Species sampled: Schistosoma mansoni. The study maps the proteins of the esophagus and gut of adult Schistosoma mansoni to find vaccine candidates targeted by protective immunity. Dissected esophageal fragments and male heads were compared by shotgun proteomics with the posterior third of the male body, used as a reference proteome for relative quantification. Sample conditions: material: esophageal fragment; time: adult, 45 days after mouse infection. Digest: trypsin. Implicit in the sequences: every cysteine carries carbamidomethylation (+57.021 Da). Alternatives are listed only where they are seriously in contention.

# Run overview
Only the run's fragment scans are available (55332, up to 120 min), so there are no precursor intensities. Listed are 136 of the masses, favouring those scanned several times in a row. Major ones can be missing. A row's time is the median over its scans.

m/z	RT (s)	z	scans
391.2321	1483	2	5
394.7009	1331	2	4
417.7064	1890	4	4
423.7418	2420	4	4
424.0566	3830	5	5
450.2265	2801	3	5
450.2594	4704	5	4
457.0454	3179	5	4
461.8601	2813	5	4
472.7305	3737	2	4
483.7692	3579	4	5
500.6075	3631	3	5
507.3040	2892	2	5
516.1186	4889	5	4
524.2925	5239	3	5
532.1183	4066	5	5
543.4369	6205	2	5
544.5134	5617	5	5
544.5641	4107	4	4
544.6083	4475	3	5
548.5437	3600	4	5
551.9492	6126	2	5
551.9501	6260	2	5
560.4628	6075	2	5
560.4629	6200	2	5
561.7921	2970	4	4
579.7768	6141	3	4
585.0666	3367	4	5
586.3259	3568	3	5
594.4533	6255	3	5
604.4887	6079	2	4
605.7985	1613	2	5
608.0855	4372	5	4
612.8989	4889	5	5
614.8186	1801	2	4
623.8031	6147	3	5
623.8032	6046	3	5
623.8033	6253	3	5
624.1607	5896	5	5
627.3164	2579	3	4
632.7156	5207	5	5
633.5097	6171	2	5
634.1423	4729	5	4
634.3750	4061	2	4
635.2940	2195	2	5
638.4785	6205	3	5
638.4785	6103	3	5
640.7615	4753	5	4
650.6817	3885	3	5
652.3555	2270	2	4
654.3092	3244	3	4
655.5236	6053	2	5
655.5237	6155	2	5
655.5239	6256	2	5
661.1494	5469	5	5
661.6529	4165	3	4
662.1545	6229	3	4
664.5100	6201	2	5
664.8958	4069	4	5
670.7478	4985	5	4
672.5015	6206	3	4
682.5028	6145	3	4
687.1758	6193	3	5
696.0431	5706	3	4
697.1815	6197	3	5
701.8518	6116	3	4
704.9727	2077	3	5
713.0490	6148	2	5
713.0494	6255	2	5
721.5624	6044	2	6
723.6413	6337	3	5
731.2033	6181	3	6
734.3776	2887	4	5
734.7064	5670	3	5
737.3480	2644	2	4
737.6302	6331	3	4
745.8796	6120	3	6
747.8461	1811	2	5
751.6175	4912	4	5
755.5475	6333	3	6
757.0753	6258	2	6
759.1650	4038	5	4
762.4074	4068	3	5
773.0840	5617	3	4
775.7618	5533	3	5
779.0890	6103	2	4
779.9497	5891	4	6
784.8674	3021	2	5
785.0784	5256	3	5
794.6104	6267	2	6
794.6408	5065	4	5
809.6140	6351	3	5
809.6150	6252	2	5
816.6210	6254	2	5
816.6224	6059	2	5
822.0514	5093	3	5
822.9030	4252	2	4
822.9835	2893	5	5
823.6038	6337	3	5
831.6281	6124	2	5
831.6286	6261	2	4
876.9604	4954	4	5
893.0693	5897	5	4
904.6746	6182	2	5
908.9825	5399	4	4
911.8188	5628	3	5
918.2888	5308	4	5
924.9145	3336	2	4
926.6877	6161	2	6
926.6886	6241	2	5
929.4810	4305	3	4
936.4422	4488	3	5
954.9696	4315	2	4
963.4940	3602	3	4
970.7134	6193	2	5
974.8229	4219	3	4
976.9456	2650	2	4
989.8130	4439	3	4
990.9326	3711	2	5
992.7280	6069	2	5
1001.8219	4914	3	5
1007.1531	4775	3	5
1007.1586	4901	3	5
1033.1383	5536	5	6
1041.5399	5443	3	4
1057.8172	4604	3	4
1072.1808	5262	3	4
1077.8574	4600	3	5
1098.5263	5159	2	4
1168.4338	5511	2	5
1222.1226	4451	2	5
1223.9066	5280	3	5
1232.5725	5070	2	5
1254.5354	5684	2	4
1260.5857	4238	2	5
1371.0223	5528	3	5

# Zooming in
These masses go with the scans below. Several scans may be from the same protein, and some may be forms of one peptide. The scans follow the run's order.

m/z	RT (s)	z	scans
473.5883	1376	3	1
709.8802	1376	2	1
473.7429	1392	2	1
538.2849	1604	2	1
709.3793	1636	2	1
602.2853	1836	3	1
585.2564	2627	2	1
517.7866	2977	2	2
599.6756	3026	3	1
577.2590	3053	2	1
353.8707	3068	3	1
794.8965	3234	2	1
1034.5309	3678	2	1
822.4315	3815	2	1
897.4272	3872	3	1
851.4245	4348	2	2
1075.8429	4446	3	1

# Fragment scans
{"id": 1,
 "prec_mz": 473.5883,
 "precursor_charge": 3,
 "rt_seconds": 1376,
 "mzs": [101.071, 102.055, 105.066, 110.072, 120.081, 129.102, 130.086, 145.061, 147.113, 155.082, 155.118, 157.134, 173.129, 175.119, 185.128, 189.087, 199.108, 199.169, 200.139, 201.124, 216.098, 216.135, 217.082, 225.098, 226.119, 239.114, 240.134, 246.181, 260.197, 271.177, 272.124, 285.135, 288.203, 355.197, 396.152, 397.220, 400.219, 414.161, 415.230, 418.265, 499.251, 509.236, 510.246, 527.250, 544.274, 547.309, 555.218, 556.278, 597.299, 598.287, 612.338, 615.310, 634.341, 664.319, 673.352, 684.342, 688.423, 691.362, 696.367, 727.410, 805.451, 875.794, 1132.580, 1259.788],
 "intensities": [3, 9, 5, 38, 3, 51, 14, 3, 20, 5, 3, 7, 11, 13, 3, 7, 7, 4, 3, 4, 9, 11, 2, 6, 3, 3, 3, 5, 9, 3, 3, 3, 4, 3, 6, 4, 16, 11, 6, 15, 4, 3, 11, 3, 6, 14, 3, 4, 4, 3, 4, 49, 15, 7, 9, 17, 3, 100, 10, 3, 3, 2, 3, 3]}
Best hit: SQKAEAIGSEGTIK
Estimated probability: 0.99
Protein: Rhodanese domain-containing protein (G4V9X4)
Assigned peaks:
imm(Q) 101.071
imm(E) 102.055
y1-H2O 129.102
y1-NH3 130.086
internal-GS 145.061
y1 147.113
internal-AI-CO 157.134
internal-AI 185.128
internal-SE-CO 189.087
internal-KA 200.139
y4-NH3^2+ 201.124
b2 216.098
internal-SE 217.082
y2 260.197
internal-AEA 272.124
b4-H2O 397.220
internal-KAEA 400.219
b4 415.230
y4 418.265
b5-NH3 527.250
b5 544.274
y5 547.309
b6-H2O 597.299
b6-NH3 598.287
b6 615.310
y6 634.341
y7-H2O 673.352
y7 691.362

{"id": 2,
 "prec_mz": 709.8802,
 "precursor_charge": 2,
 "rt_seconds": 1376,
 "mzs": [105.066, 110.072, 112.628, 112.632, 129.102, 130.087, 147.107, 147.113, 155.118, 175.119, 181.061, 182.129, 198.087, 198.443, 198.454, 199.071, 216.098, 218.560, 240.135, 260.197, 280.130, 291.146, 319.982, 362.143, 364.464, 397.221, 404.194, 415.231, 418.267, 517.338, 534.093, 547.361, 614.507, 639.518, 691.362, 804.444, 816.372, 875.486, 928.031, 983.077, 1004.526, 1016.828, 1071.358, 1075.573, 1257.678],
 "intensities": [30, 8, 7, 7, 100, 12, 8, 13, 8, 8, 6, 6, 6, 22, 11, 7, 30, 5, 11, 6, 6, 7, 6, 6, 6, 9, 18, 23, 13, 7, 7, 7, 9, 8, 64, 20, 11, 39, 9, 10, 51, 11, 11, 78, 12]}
The same neutral mass as scan 1, in a different charge state and at about the same time. Shared peaks include that scan's b2, b4, y1, y2, y4 and y7.
Best hit: SQKAEAIGSEGTIK
Estimated probability: 0.99
Protein: Rhodanese domain-containing protein (G4V9X4)
Assigned peaks:
y1-H2O 129.102
y1-NH3 130.087
y1 147.113
b2-H2O 198.087
b2-NH3 199.071
b2 216.098
y2 260.197
b4-H2O 397.221
b4 415.231
y4 418.267
y7 691.362
y8 804.444
y9 875.486
y10 1004.526
y11 1075.573

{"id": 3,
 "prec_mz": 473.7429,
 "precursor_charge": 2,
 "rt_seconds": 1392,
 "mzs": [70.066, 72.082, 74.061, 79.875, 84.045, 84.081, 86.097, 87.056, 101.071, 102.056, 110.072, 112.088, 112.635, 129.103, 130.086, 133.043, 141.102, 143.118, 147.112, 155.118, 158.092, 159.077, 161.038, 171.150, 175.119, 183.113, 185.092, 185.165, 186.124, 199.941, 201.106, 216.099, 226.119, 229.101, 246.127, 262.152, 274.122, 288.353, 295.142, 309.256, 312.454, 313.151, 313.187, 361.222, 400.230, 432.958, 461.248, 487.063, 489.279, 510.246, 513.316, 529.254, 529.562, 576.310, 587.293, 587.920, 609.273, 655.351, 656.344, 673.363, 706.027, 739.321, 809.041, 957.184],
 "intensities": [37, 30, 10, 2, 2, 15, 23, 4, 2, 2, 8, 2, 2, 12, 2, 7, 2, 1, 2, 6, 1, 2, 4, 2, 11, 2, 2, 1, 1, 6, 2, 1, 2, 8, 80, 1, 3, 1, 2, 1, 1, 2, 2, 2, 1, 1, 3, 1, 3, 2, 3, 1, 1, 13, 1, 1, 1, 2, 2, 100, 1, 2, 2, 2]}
Best hit: CIPSQVSR
Estimated probability: 0.99
Protein: Choline transporter-like protein (A0A5K4F551)
Assigned peaks:
imm(P) 70.066
imm(V) 72.082
imm(Q-NH3) 84.045
imm(L/I) 86.097
imm(Q) 101.071
imm(R-NH3) 112.088
a1 133.043
y1-NH3 158.092
y1 175.119
internal-PS 185.092
internal-SQ 216.099
a2 246.127
y2 262.152
b2 274.122
internal-PSQ-H2O 295.142
internal-PSQ 313.151
y3 361.222
y4 489.279
y5 576.310
y6-H2O 655.351
y6 673.363

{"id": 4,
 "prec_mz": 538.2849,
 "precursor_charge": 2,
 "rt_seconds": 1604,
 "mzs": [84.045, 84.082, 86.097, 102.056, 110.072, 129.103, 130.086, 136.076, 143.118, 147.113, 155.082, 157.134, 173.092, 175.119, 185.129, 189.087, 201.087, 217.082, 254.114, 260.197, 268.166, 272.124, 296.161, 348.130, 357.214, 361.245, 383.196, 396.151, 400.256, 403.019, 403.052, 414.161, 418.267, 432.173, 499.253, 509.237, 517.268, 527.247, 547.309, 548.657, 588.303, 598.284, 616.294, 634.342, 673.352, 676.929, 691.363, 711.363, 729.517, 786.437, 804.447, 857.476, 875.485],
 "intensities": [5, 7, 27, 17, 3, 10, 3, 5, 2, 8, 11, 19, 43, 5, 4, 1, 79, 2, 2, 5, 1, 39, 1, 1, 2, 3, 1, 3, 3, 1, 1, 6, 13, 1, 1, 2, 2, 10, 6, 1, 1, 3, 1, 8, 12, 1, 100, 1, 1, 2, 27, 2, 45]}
Against scan 1, this peptide measures about 343.19 Da lighter. Recurring here: scan 1's y1, y2, y4, y5, y6 and y7. Moved by the same mass: scan 1's b5 to 201.087 (b2 here), b6 to 272.124 (b3 here).
Best hit: AEAIGSEGTIK
Estimated probability: 0.99
Protein: Rhodanese domain-containing protein (G4V9X4)
Assigned peaks:
imm(E-H2O) 84.045
imm(K-NH3) 84.082
imm(L/I) 86.097
imm(E) 102.056
y1-H2O 129.103
y1-NH3 130.086
y1 147.113
internal-AI-CO 157.134
a2 173.092
internal-AI 185.129
internal-SE-CO 189.087
b2 201.087
internal-SE 217.082
b3-H2O 254.114
y2 260.197
b3 272.124
y3 361.245
y4-H2O 400.256
y4 418.267
y5 547.309
y6 634.342
y7-H2O 673.352
y7 691.363
y8-H2O 786.437
y8 804.447
y9-H2O 857.476
y9 875.485

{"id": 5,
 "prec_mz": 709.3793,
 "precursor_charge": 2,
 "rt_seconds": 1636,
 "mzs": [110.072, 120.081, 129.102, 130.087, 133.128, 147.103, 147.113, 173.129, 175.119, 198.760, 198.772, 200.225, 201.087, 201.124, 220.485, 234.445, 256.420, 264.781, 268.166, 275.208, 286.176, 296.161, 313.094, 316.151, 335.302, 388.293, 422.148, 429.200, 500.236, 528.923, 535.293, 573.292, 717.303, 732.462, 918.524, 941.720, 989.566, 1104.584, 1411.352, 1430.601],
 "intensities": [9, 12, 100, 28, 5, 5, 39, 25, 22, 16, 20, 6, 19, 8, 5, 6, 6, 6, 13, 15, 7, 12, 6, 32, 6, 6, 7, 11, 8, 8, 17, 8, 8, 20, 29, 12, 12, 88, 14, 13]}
Best hit: (ac)-ASIDAADKSEIKK
Estimated probability: 0.99
Protein: Putative camp-regulated phosphoprotein (G4VC17)
Assigned peaks:
y1-H2O 129.102
y1-NH3 130.087
y1 147.113
internal-SI-CO 173.129
b2 201.087
internal-SI 201.124
y2 275.208
a3 286.176
b3-H2O 296.161
internal-SID 316.151
y3 388.293
b4 429.200
b5 500.236
y6 732.462
y8 918.524
y9 989.566
y10 1104.584

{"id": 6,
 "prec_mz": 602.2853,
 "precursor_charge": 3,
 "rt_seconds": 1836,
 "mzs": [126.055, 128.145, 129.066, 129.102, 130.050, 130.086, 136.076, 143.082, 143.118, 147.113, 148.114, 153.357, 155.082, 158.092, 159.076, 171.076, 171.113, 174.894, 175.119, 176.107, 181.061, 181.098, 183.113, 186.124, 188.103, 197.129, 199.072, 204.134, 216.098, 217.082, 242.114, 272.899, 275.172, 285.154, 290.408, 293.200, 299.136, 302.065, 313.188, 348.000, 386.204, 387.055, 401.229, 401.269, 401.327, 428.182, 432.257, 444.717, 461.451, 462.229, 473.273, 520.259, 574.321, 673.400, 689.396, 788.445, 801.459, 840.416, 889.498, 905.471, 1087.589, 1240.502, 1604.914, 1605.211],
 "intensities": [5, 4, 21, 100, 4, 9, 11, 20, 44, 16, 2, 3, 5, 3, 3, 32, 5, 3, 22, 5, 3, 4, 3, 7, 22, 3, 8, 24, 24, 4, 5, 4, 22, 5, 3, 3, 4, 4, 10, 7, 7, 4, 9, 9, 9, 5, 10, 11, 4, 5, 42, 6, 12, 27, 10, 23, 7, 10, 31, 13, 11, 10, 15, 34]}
Best hit: unknown

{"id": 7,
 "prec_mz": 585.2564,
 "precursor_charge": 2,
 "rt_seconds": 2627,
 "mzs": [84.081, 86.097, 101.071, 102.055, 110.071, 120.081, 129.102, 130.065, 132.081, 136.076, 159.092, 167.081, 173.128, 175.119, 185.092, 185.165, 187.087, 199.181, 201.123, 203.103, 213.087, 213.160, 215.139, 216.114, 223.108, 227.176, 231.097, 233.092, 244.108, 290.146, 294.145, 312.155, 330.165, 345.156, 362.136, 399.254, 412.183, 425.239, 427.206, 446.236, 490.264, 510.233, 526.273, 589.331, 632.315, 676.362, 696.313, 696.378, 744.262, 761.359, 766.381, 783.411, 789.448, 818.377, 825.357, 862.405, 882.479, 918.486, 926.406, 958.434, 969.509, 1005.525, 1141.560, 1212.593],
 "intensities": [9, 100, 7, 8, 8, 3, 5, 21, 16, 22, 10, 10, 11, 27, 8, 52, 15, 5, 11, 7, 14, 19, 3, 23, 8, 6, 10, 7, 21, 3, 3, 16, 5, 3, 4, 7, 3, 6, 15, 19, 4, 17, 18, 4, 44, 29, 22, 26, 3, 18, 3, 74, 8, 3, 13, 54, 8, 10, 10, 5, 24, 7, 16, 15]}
Best hit: GWTEWSTM(ox)R
Estimated probability: 0.90
Protein: Rhodanese domain-containing protein (G4V9X4)
Assigned peaks:
imm(E) 102.055
imm(W) 159.092
y1 175.119
a2 216.114
b2 244.108
b3 345.156
y4-CH4SO 446.236
y4 510.233
y5-CH4SO 632.315
y5 696.313
y6-CH4SO 761.359
y6 825.357
y7-CH4SO 862.405
y7 926.406
Probable second peptide in the scan: LVETVAGDSVSGIVHDR [z=3] - b2 213.160, y2 290.146, y3 427.206, y4 526.273, y6 696.378, y7 783.411, y8 882.479, y9 969.509, y11 1141.560, y12 1212.593

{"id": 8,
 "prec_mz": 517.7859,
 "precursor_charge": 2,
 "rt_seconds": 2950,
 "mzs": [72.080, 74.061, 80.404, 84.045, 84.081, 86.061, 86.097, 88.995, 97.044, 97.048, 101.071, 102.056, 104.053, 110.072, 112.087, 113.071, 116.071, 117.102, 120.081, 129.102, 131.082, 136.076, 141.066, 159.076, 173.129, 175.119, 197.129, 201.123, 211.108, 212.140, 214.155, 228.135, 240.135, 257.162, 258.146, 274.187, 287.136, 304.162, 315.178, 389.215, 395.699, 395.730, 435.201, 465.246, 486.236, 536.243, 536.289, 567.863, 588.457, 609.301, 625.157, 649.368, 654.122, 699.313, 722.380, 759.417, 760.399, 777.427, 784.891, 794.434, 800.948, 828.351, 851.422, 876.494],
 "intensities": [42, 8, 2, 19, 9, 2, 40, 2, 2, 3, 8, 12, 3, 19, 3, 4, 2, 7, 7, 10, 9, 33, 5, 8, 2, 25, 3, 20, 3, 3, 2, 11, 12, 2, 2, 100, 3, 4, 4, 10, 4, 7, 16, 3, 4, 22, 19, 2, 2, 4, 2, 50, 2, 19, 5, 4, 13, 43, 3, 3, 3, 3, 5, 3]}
Best hit: GTVQLFDVR
Estimated probability: 0.99
Protein: Rhodanese domain-containing protein (G4V9X4)
Assigned peaks:
imm(V) 72.080
imm(T) 74.061
imm(Q-NH3) 84.045
imm(L/I) 86.097
imm(Q) 101.071
imm(R-NH3) 112.087
imm(F) 120.081
a2 131.082
b2-H2O 141.066
b2 159.076
internal-TV-CO 173.129
y1 175.119
internal-TV 201.123
internal-VQ 228.135
b3-H2O 240.135
y2-NH3 257.162
b3 258.146
y2 274.187
y3 389.215
y4 536.289
y5 649.368
y6-H2O 759.417
y6-NH3 760.399
y6 777.427
y7 876.494

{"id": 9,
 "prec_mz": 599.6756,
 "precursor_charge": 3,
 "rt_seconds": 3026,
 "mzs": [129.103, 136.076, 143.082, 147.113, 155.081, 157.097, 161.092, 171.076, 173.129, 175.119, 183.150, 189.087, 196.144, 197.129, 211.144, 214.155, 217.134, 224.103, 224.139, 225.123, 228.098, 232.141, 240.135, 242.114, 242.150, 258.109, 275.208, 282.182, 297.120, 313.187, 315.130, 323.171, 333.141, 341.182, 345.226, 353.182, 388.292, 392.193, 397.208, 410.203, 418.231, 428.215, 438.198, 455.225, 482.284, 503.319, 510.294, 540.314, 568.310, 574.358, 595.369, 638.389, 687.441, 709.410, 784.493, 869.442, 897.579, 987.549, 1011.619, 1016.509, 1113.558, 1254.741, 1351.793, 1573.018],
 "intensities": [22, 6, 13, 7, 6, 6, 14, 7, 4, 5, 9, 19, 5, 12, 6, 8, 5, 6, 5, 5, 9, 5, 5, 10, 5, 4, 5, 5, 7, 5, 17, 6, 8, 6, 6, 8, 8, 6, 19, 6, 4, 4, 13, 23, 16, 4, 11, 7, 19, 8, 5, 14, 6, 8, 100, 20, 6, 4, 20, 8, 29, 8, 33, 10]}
Best hit: STGSIPGSVNIPLADLKK
Estimated probability: 0.99
Protein: Rhodanese domain-containing protein (G4V9X4)
Assigned peaks:
y1-H2O 129.103
y1 147.113
internal-PG 155.081
a2 161.092
b2-H2O 171.076
internal-IP-CO 183.150
b2 189.087
internal-IP 211.144
internal-PGS-H2O 224.103
b3-H2O 228.098
internal-PGS 242.114
y2 275.208
internal-PLA 282.182
b4-H2O 315.130
b4 333.141
internal-PGSV 341.182
y3 388.292
internal-PLAD 397.208
b5-H2O 428.215
internal-PGSVN 455.225
y4 503.319
internal-PLADL 510.294
internal-PGSVNI 568.310
y5 574.358
internal-PLADLK 638.389
y6 687.441
y7 784.493
y8 897.579
y9 1011.619
y12 1254.741
y13 1351.793
Probable second peptide in the scan: QLQEPSPFCNIHLGR [z=3] - y1 175.119, y2 232.141, b2 242.150, y3 345.226, y4 482.284, y5 595.369, y6 709.410, y7 869.442, y8 1016.509, y9 1113.558

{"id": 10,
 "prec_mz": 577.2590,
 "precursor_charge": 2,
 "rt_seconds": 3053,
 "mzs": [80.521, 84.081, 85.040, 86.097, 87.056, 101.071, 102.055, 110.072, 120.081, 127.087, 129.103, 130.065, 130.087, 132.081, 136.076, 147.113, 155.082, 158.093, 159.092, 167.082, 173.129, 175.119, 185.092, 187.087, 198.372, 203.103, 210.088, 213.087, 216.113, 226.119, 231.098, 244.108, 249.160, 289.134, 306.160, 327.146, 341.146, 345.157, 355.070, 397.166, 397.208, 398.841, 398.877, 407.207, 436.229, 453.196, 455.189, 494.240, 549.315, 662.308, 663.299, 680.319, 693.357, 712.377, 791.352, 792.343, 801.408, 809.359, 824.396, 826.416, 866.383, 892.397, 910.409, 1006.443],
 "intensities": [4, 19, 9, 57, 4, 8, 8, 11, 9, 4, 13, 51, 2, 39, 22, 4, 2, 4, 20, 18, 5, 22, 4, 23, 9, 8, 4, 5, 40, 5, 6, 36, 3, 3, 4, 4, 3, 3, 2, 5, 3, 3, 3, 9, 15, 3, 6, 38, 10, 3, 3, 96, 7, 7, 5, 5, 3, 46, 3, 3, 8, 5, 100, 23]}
Against scan 7, the neutral mass is about 15.99 Da lighter. The peaks in common include that scan's b2, b3 and y1. Shifted by that mass: scan 7's y4 to 494.240, y5 to 680.319, y6 to 809.359, y7 to 910.409.
Best hit: GWTEWSTMR
Estimated probability: 0.99
Protein: Rhodanese domain-containing protein (G4V9X4)
Assigned peaks:
imm(E) 102.055
y1-NH3 158.093
imm(W) 159.092
y1 175.119
internal-TE-CO 203.103
internal-TE-H2O 213.087
a2 216.113
internal-TE 231.098
b2 244.108
y2-NH3 289.134
y2 306.160
b3-H2O 327.146
b3 345.157
y3 407.207
y4 494.240
y5-H2O 662.308
y5-NH3 663.299
y5 680.319
y6-H2O 791.352
y6 809.359
y7-H2O 892.397
y7 910.409
Probable second peptide in the scan: KKDSEGVGPQIDPENYIFNR [z=4] - y3 436.229, y4 549.315, y5 712.377, b8 801.408, y6 826.416

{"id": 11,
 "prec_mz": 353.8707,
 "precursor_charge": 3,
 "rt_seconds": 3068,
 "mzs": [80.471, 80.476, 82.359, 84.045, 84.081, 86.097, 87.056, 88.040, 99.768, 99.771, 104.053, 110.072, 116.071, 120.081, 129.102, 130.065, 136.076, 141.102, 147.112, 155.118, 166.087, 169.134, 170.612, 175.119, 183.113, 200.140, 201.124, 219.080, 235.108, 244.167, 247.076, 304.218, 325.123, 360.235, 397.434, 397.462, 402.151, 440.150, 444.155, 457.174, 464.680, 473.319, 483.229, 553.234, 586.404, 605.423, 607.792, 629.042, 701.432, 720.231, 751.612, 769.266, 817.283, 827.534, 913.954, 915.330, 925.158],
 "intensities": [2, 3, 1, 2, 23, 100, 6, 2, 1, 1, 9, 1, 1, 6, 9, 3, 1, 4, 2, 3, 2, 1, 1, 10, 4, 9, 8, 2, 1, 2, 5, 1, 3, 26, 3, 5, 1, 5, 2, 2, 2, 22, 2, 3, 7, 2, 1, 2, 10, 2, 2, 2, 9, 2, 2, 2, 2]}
Best hit: NLMDILGKR
Estimated probability: 0.98
Protein: Choline transporter-like protein (A0A5K4F551)
Assigned peaks:
imm(K-NH3) 84.081
imm(L/I) 86.097
a1 87.056
imm(D) 88.040
imm(M) 104.053
y1 175.119
a2 200.140
internal-MD-CO 219.080
internal-MD 247.076
y3 360.235
b4-NH3 457.174
y4 473.319
y5 586.404
y6 701.432

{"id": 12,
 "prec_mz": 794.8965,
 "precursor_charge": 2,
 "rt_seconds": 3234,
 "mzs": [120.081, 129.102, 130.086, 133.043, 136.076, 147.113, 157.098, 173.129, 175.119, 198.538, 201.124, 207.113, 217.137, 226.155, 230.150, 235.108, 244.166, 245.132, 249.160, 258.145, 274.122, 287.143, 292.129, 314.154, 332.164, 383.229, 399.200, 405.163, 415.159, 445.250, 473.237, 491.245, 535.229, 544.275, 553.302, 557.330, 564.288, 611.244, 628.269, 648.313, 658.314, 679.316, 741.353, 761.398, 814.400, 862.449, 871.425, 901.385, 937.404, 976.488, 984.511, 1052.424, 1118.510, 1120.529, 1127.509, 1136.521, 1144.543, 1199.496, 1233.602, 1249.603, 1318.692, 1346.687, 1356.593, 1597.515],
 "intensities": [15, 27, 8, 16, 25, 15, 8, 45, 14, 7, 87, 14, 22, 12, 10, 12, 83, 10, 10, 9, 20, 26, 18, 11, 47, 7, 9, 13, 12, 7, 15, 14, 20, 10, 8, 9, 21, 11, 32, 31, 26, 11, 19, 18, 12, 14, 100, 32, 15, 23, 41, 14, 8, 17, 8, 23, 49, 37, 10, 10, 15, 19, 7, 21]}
Best hit: SLMICLGGVNANDPK
Estimated probability: 0.99
Protein: Choline transporter-like protein (A0A5K4F551)
Assigned peaks:
y1-H2O 129.102
y1-NH3 130.086
imm(C(cam)) 133.043
y1 147.113
internal-GV 157.098
a2 173.129
b2 201.124
internal-LM-CO 217.137
y2-H2O 226.155
y2 244.166
internal-LM 245.132
internal-IC 274.122
b3-H2O 314.154
b3 332.164
internal-VNAN 399.200
internal-MIC 405.163
internal-NAND 415.159
b4 445.250
y4 473.237
y5 544.275
y6 658.314
y8 814.400
y9 871.425
y10 984.511
y11-NH3 1127.509
y11 1144.543
Probable second peptide in the scan: IYTAQTGDTGQLCNTLLACER [z=3] - y1 175.119, y4 535.229, y5 648.313, y6 761.398, y7 862.449, y8 976.488, b11 1136.521, b12 1249.603

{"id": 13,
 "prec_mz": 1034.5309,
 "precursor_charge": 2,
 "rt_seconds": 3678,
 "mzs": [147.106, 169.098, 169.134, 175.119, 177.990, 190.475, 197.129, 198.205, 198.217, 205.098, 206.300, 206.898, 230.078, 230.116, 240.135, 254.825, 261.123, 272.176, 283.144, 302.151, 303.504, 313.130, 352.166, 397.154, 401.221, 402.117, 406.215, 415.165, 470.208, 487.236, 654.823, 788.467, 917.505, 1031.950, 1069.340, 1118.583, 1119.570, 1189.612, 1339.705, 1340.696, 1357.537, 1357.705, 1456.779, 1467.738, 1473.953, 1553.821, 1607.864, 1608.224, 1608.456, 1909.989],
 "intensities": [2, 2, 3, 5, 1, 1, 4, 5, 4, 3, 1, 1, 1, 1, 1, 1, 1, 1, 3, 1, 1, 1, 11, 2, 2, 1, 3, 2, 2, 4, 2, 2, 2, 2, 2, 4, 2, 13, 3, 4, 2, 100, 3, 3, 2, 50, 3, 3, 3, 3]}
Best hit: FGFYPVPAASNEQTTVLAR
Estimated probability: 0.99
Protein: protein O-GlcNAcase (G4LUF3)
Assigned peaks:
internal-PA 169.098
internal-PV-CO 169.134
y1 175.119
internal-PV 197.129
b2 205.098
internal-QT 230.116
internal-PAA 240.135
internal-YP 261.123
b3 352.166
y7 788.467
y8 917.505
y10 1118.583
y11 1189.612
y13-H2O 1339.705
y13 1357.705
y14 1456.779
y15 1553.821

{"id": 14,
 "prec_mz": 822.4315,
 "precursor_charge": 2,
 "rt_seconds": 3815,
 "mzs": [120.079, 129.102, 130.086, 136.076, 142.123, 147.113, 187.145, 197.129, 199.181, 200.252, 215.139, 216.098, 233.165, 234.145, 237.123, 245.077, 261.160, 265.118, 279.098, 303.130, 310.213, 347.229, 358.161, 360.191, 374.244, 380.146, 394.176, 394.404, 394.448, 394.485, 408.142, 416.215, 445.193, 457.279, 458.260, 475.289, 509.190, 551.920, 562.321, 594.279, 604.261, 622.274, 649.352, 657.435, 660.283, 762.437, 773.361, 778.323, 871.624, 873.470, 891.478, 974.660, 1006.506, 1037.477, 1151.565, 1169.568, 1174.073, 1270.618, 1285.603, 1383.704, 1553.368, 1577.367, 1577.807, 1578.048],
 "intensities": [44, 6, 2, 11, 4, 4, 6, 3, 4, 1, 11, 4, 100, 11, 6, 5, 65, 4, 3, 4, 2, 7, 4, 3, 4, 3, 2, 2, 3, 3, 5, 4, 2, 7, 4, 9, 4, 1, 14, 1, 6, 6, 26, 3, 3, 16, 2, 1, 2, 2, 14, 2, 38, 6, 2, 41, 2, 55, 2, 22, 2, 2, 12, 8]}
Best hit: FIITYDELSSQISK
Estimated probability: 0.99
Protein: Rhodanese domain-containing protein (G4V9X4)
Assigned peaks:
imm(F) 120.079
y1-H2O 129.102
y1-NH3 130.086
imm(Y) 136.076
y1 147.113
internal-IT-CO 187.145
internal-IT-H2O 197.129
internal-IT 215.139
internal-SQ 216.098
a2 233.165
y2 234.145
internal-TY-CO 237.123
internal-DE 245.077
b2 261.160
internal-TY 265.118
internal-YD 279.098
internal-SSQ 303.130
y3 347.229
internal-DEL 358.161
b3 374.244
internal-TYD 380.146
internal-YDE 408.142
internal-LSSQ 416.215
internal-DELS 445.193
b4-H2O 457.279
y4-NH3 458.260
b4 475.289
internal-TYDE 509.190
y5 562.321
y6 649.352
y7 762.437
y8-H2O 873.470
y8 891.478
y9 1006.506
b10-H2O 1151.565
b10 1169.568
y11 1270.618
y12 1383.704

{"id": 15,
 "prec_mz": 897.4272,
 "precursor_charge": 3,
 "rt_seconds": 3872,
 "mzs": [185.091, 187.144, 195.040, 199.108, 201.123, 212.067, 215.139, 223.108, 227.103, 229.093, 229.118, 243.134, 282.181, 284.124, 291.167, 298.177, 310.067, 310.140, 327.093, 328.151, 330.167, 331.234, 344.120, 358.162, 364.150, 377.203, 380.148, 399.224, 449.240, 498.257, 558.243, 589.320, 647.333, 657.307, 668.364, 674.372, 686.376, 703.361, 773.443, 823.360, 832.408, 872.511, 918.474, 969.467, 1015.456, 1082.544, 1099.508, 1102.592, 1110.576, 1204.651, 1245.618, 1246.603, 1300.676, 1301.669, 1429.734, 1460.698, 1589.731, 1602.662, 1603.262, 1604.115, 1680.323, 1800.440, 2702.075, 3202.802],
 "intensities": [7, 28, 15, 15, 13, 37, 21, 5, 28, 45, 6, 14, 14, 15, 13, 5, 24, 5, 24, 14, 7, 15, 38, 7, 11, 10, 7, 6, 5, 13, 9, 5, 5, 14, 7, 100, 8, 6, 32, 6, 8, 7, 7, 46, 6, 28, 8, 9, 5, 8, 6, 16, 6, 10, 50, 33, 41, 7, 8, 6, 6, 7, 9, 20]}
Best hit: NNDPALTDFIESQYLHEQEDAIK
Estimated probability: 0.90
Protein: Ferritin (G4VBG5)
Assigned peaks:
b2-NH3 212.067
b2 229.093
internal-PAL 282.181
internal-DPA 284.124
b3-NH3 327.093
internal-LTD 330.167
y3 331.234
b3 344.120
internal-TDF 364.150
internal-PALTD 498.257
y6 703.361
b8-H2O 823.360
y7 832.408
y8 969.467
y9 1082.544
y10 1245.618
y12 1460.698
y13 1589.731
Probable second peptide in the scan: TITTSTVVDIEVPETTEVVPTVTEK [z=3] - b2 215.139, y3 377.203, y6 674.372, y7 773.443, y8 872.511, b9 918.474, y10 1102.592, y13 1429.734

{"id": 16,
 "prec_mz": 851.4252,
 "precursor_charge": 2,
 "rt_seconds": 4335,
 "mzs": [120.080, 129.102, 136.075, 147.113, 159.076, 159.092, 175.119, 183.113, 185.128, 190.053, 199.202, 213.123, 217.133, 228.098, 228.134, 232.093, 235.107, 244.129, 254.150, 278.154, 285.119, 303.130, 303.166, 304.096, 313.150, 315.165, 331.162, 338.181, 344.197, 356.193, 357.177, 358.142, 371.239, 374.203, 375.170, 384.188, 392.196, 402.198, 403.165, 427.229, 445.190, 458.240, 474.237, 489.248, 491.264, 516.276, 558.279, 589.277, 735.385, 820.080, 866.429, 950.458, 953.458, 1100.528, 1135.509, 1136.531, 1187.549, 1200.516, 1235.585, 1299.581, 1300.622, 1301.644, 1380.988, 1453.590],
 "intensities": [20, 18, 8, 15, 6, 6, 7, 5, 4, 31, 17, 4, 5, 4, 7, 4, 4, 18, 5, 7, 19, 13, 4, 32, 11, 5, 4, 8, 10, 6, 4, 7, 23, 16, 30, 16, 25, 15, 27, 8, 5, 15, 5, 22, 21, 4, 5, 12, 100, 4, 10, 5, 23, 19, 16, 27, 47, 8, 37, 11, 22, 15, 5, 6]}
Best hit: ASSGVLSFSMPFVNMK
Estimated probability: 0.99
Protein: Putative ww domain-binding protein 2 (WBP-2) (A0A3Q0KEK9)
Assigned peaks:
imm(F) 120.080
y1-H2O 129.102
y1 147.113
b2 159.076
b3-H2O 228.098
internal-SSG 232.093
internal-SF 235.107
internal-SGV 244.129
y2 278.154
b4-H2O 285.119
b4 303.130
internal-SSGV 331.162
internal-PFV 344.197
a5 374.203
y3-NH3 375.170
b5-H2O 384.188
y3 392.196
b5 402.198
internal-PFVN 458.240
y4-NH3 474.237
y4 491.264
internal-PFVNM 589.277
y6 735.385
y7 866.429
y8 953.458
y9 1100.528
y10 1187.549

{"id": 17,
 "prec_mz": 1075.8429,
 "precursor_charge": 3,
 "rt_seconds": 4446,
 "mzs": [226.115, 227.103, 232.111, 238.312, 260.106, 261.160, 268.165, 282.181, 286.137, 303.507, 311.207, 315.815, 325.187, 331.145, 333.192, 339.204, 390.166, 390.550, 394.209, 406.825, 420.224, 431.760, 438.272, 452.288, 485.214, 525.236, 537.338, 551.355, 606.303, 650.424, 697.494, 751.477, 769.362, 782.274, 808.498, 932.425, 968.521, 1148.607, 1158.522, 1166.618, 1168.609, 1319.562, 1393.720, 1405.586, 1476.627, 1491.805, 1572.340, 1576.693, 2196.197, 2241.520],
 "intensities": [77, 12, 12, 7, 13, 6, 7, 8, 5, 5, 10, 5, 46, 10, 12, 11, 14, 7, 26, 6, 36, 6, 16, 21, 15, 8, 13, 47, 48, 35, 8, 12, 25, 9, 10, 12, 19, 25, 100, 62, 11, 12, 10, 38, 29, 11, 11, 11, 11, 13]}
Best hit: LGPALVVTGCPTPQVCVASCPEYYWSWK
Estimated probability: 0.99
Protein: Choline transporter-like protein (A0A5K4F551)
Assigned peaks:
internal-PE 227.103
internal-VC-CO 232.111
internal-VC 260.106
b3 268.165
internal-PAL 282.181
a4 311.207
internal-PQV 325.187
internal-CVA 331.145
y2 333.192
b4 339.204
internal-PEY 390.166
y3 420.224
b5 452.288
internal-PQVC 485.214
b6 551.355
y4 606.303
b7 650.424
b8 751.477
y5 769.362
b9 808.498
y6 932.425
b10 968.521
b12-H2O 1148.607
y8 1158.522
b12 1166.618
y10 1405.586
y11 1476.627

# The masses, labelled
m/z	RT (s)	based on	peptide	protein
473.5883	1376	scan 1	SQKAEAIGSEGTIK	Rhodanese domain-containing protein (G4V9X4)
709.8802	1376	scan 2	SQKAEAIGSEGTIK	Rhodanese domain-containing protein (G4V9X4)
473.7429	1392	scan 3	CIPSQVSR	Choline transporter-like protein (A0A5K4F551)
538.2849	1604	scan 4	AEAIGSEGTIK	Rhodanese domain-containing protein (G4V9X4)
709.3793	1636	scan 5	(ac)-ASIDAADKSEIKK	Putative camp-regulated phosphoprotein (G4VC17)
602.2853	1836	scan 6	not assigned	-
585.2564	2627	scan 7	GWTEWSTM(ox)R	Rhodanese domain-containing protein (G4V9X4)
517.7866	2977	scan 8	GTVQLFDVR	Rhodanese domain-containing protein (G4V9X4)
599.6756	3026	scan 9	STGSIPGSVNIPLADLKK	Rhodanese domain-containing protein (G4V9X4)
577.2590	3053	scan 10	GWTEWSTMR	Rhodanese domain-containing protein (G4V9X4)
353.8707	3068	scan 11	NLMDILGKR	Choline transporter-like protein (A0A5K4F551)
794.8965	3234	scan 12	SLMICLGGVNANDPK	Choline transporter-like protein (A0A5K4F551)
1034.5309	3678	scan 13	FGFYPVPAASNEQTTVLAR	protein O-GlcNAcase (G4LUF3)
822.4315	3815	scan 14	FIITYDELSSQISK	Rhodanese domain-containing protein (G4V9X4)
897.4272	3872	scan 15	NNDPALTDFIESQYLHEQEDAIK	Ferritin (G4VBG5)
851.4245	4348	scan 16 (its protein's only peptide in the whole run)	ASSGVLSFSMPFVNMK	Putative ww domain-binding protein 2 (WBP-2) (A0A3Q0KEK9) (rests on one peptide)
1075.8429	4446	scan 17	LGPALVVTGCPTPQVCVASCPEYYWSWK	Choline transporter-like protein (A0A5K4F551)

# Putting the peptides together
- Scans 1, 2, 4, 7, 8, 9, 10 and 14: 6 peptides of Rhodanese domain-containing protein (G4V9X4). These scans cover residues 47-60, 70-92, 99-116 and 172-180 of its 182 residues.
- Scans 3, 11, 12 and 17: 4 peptides of Choline transporter-like protein (A0A5K4F551). These scans cover residues 90-117, 131-145, 174-181 and 704-712 of its 725 residues.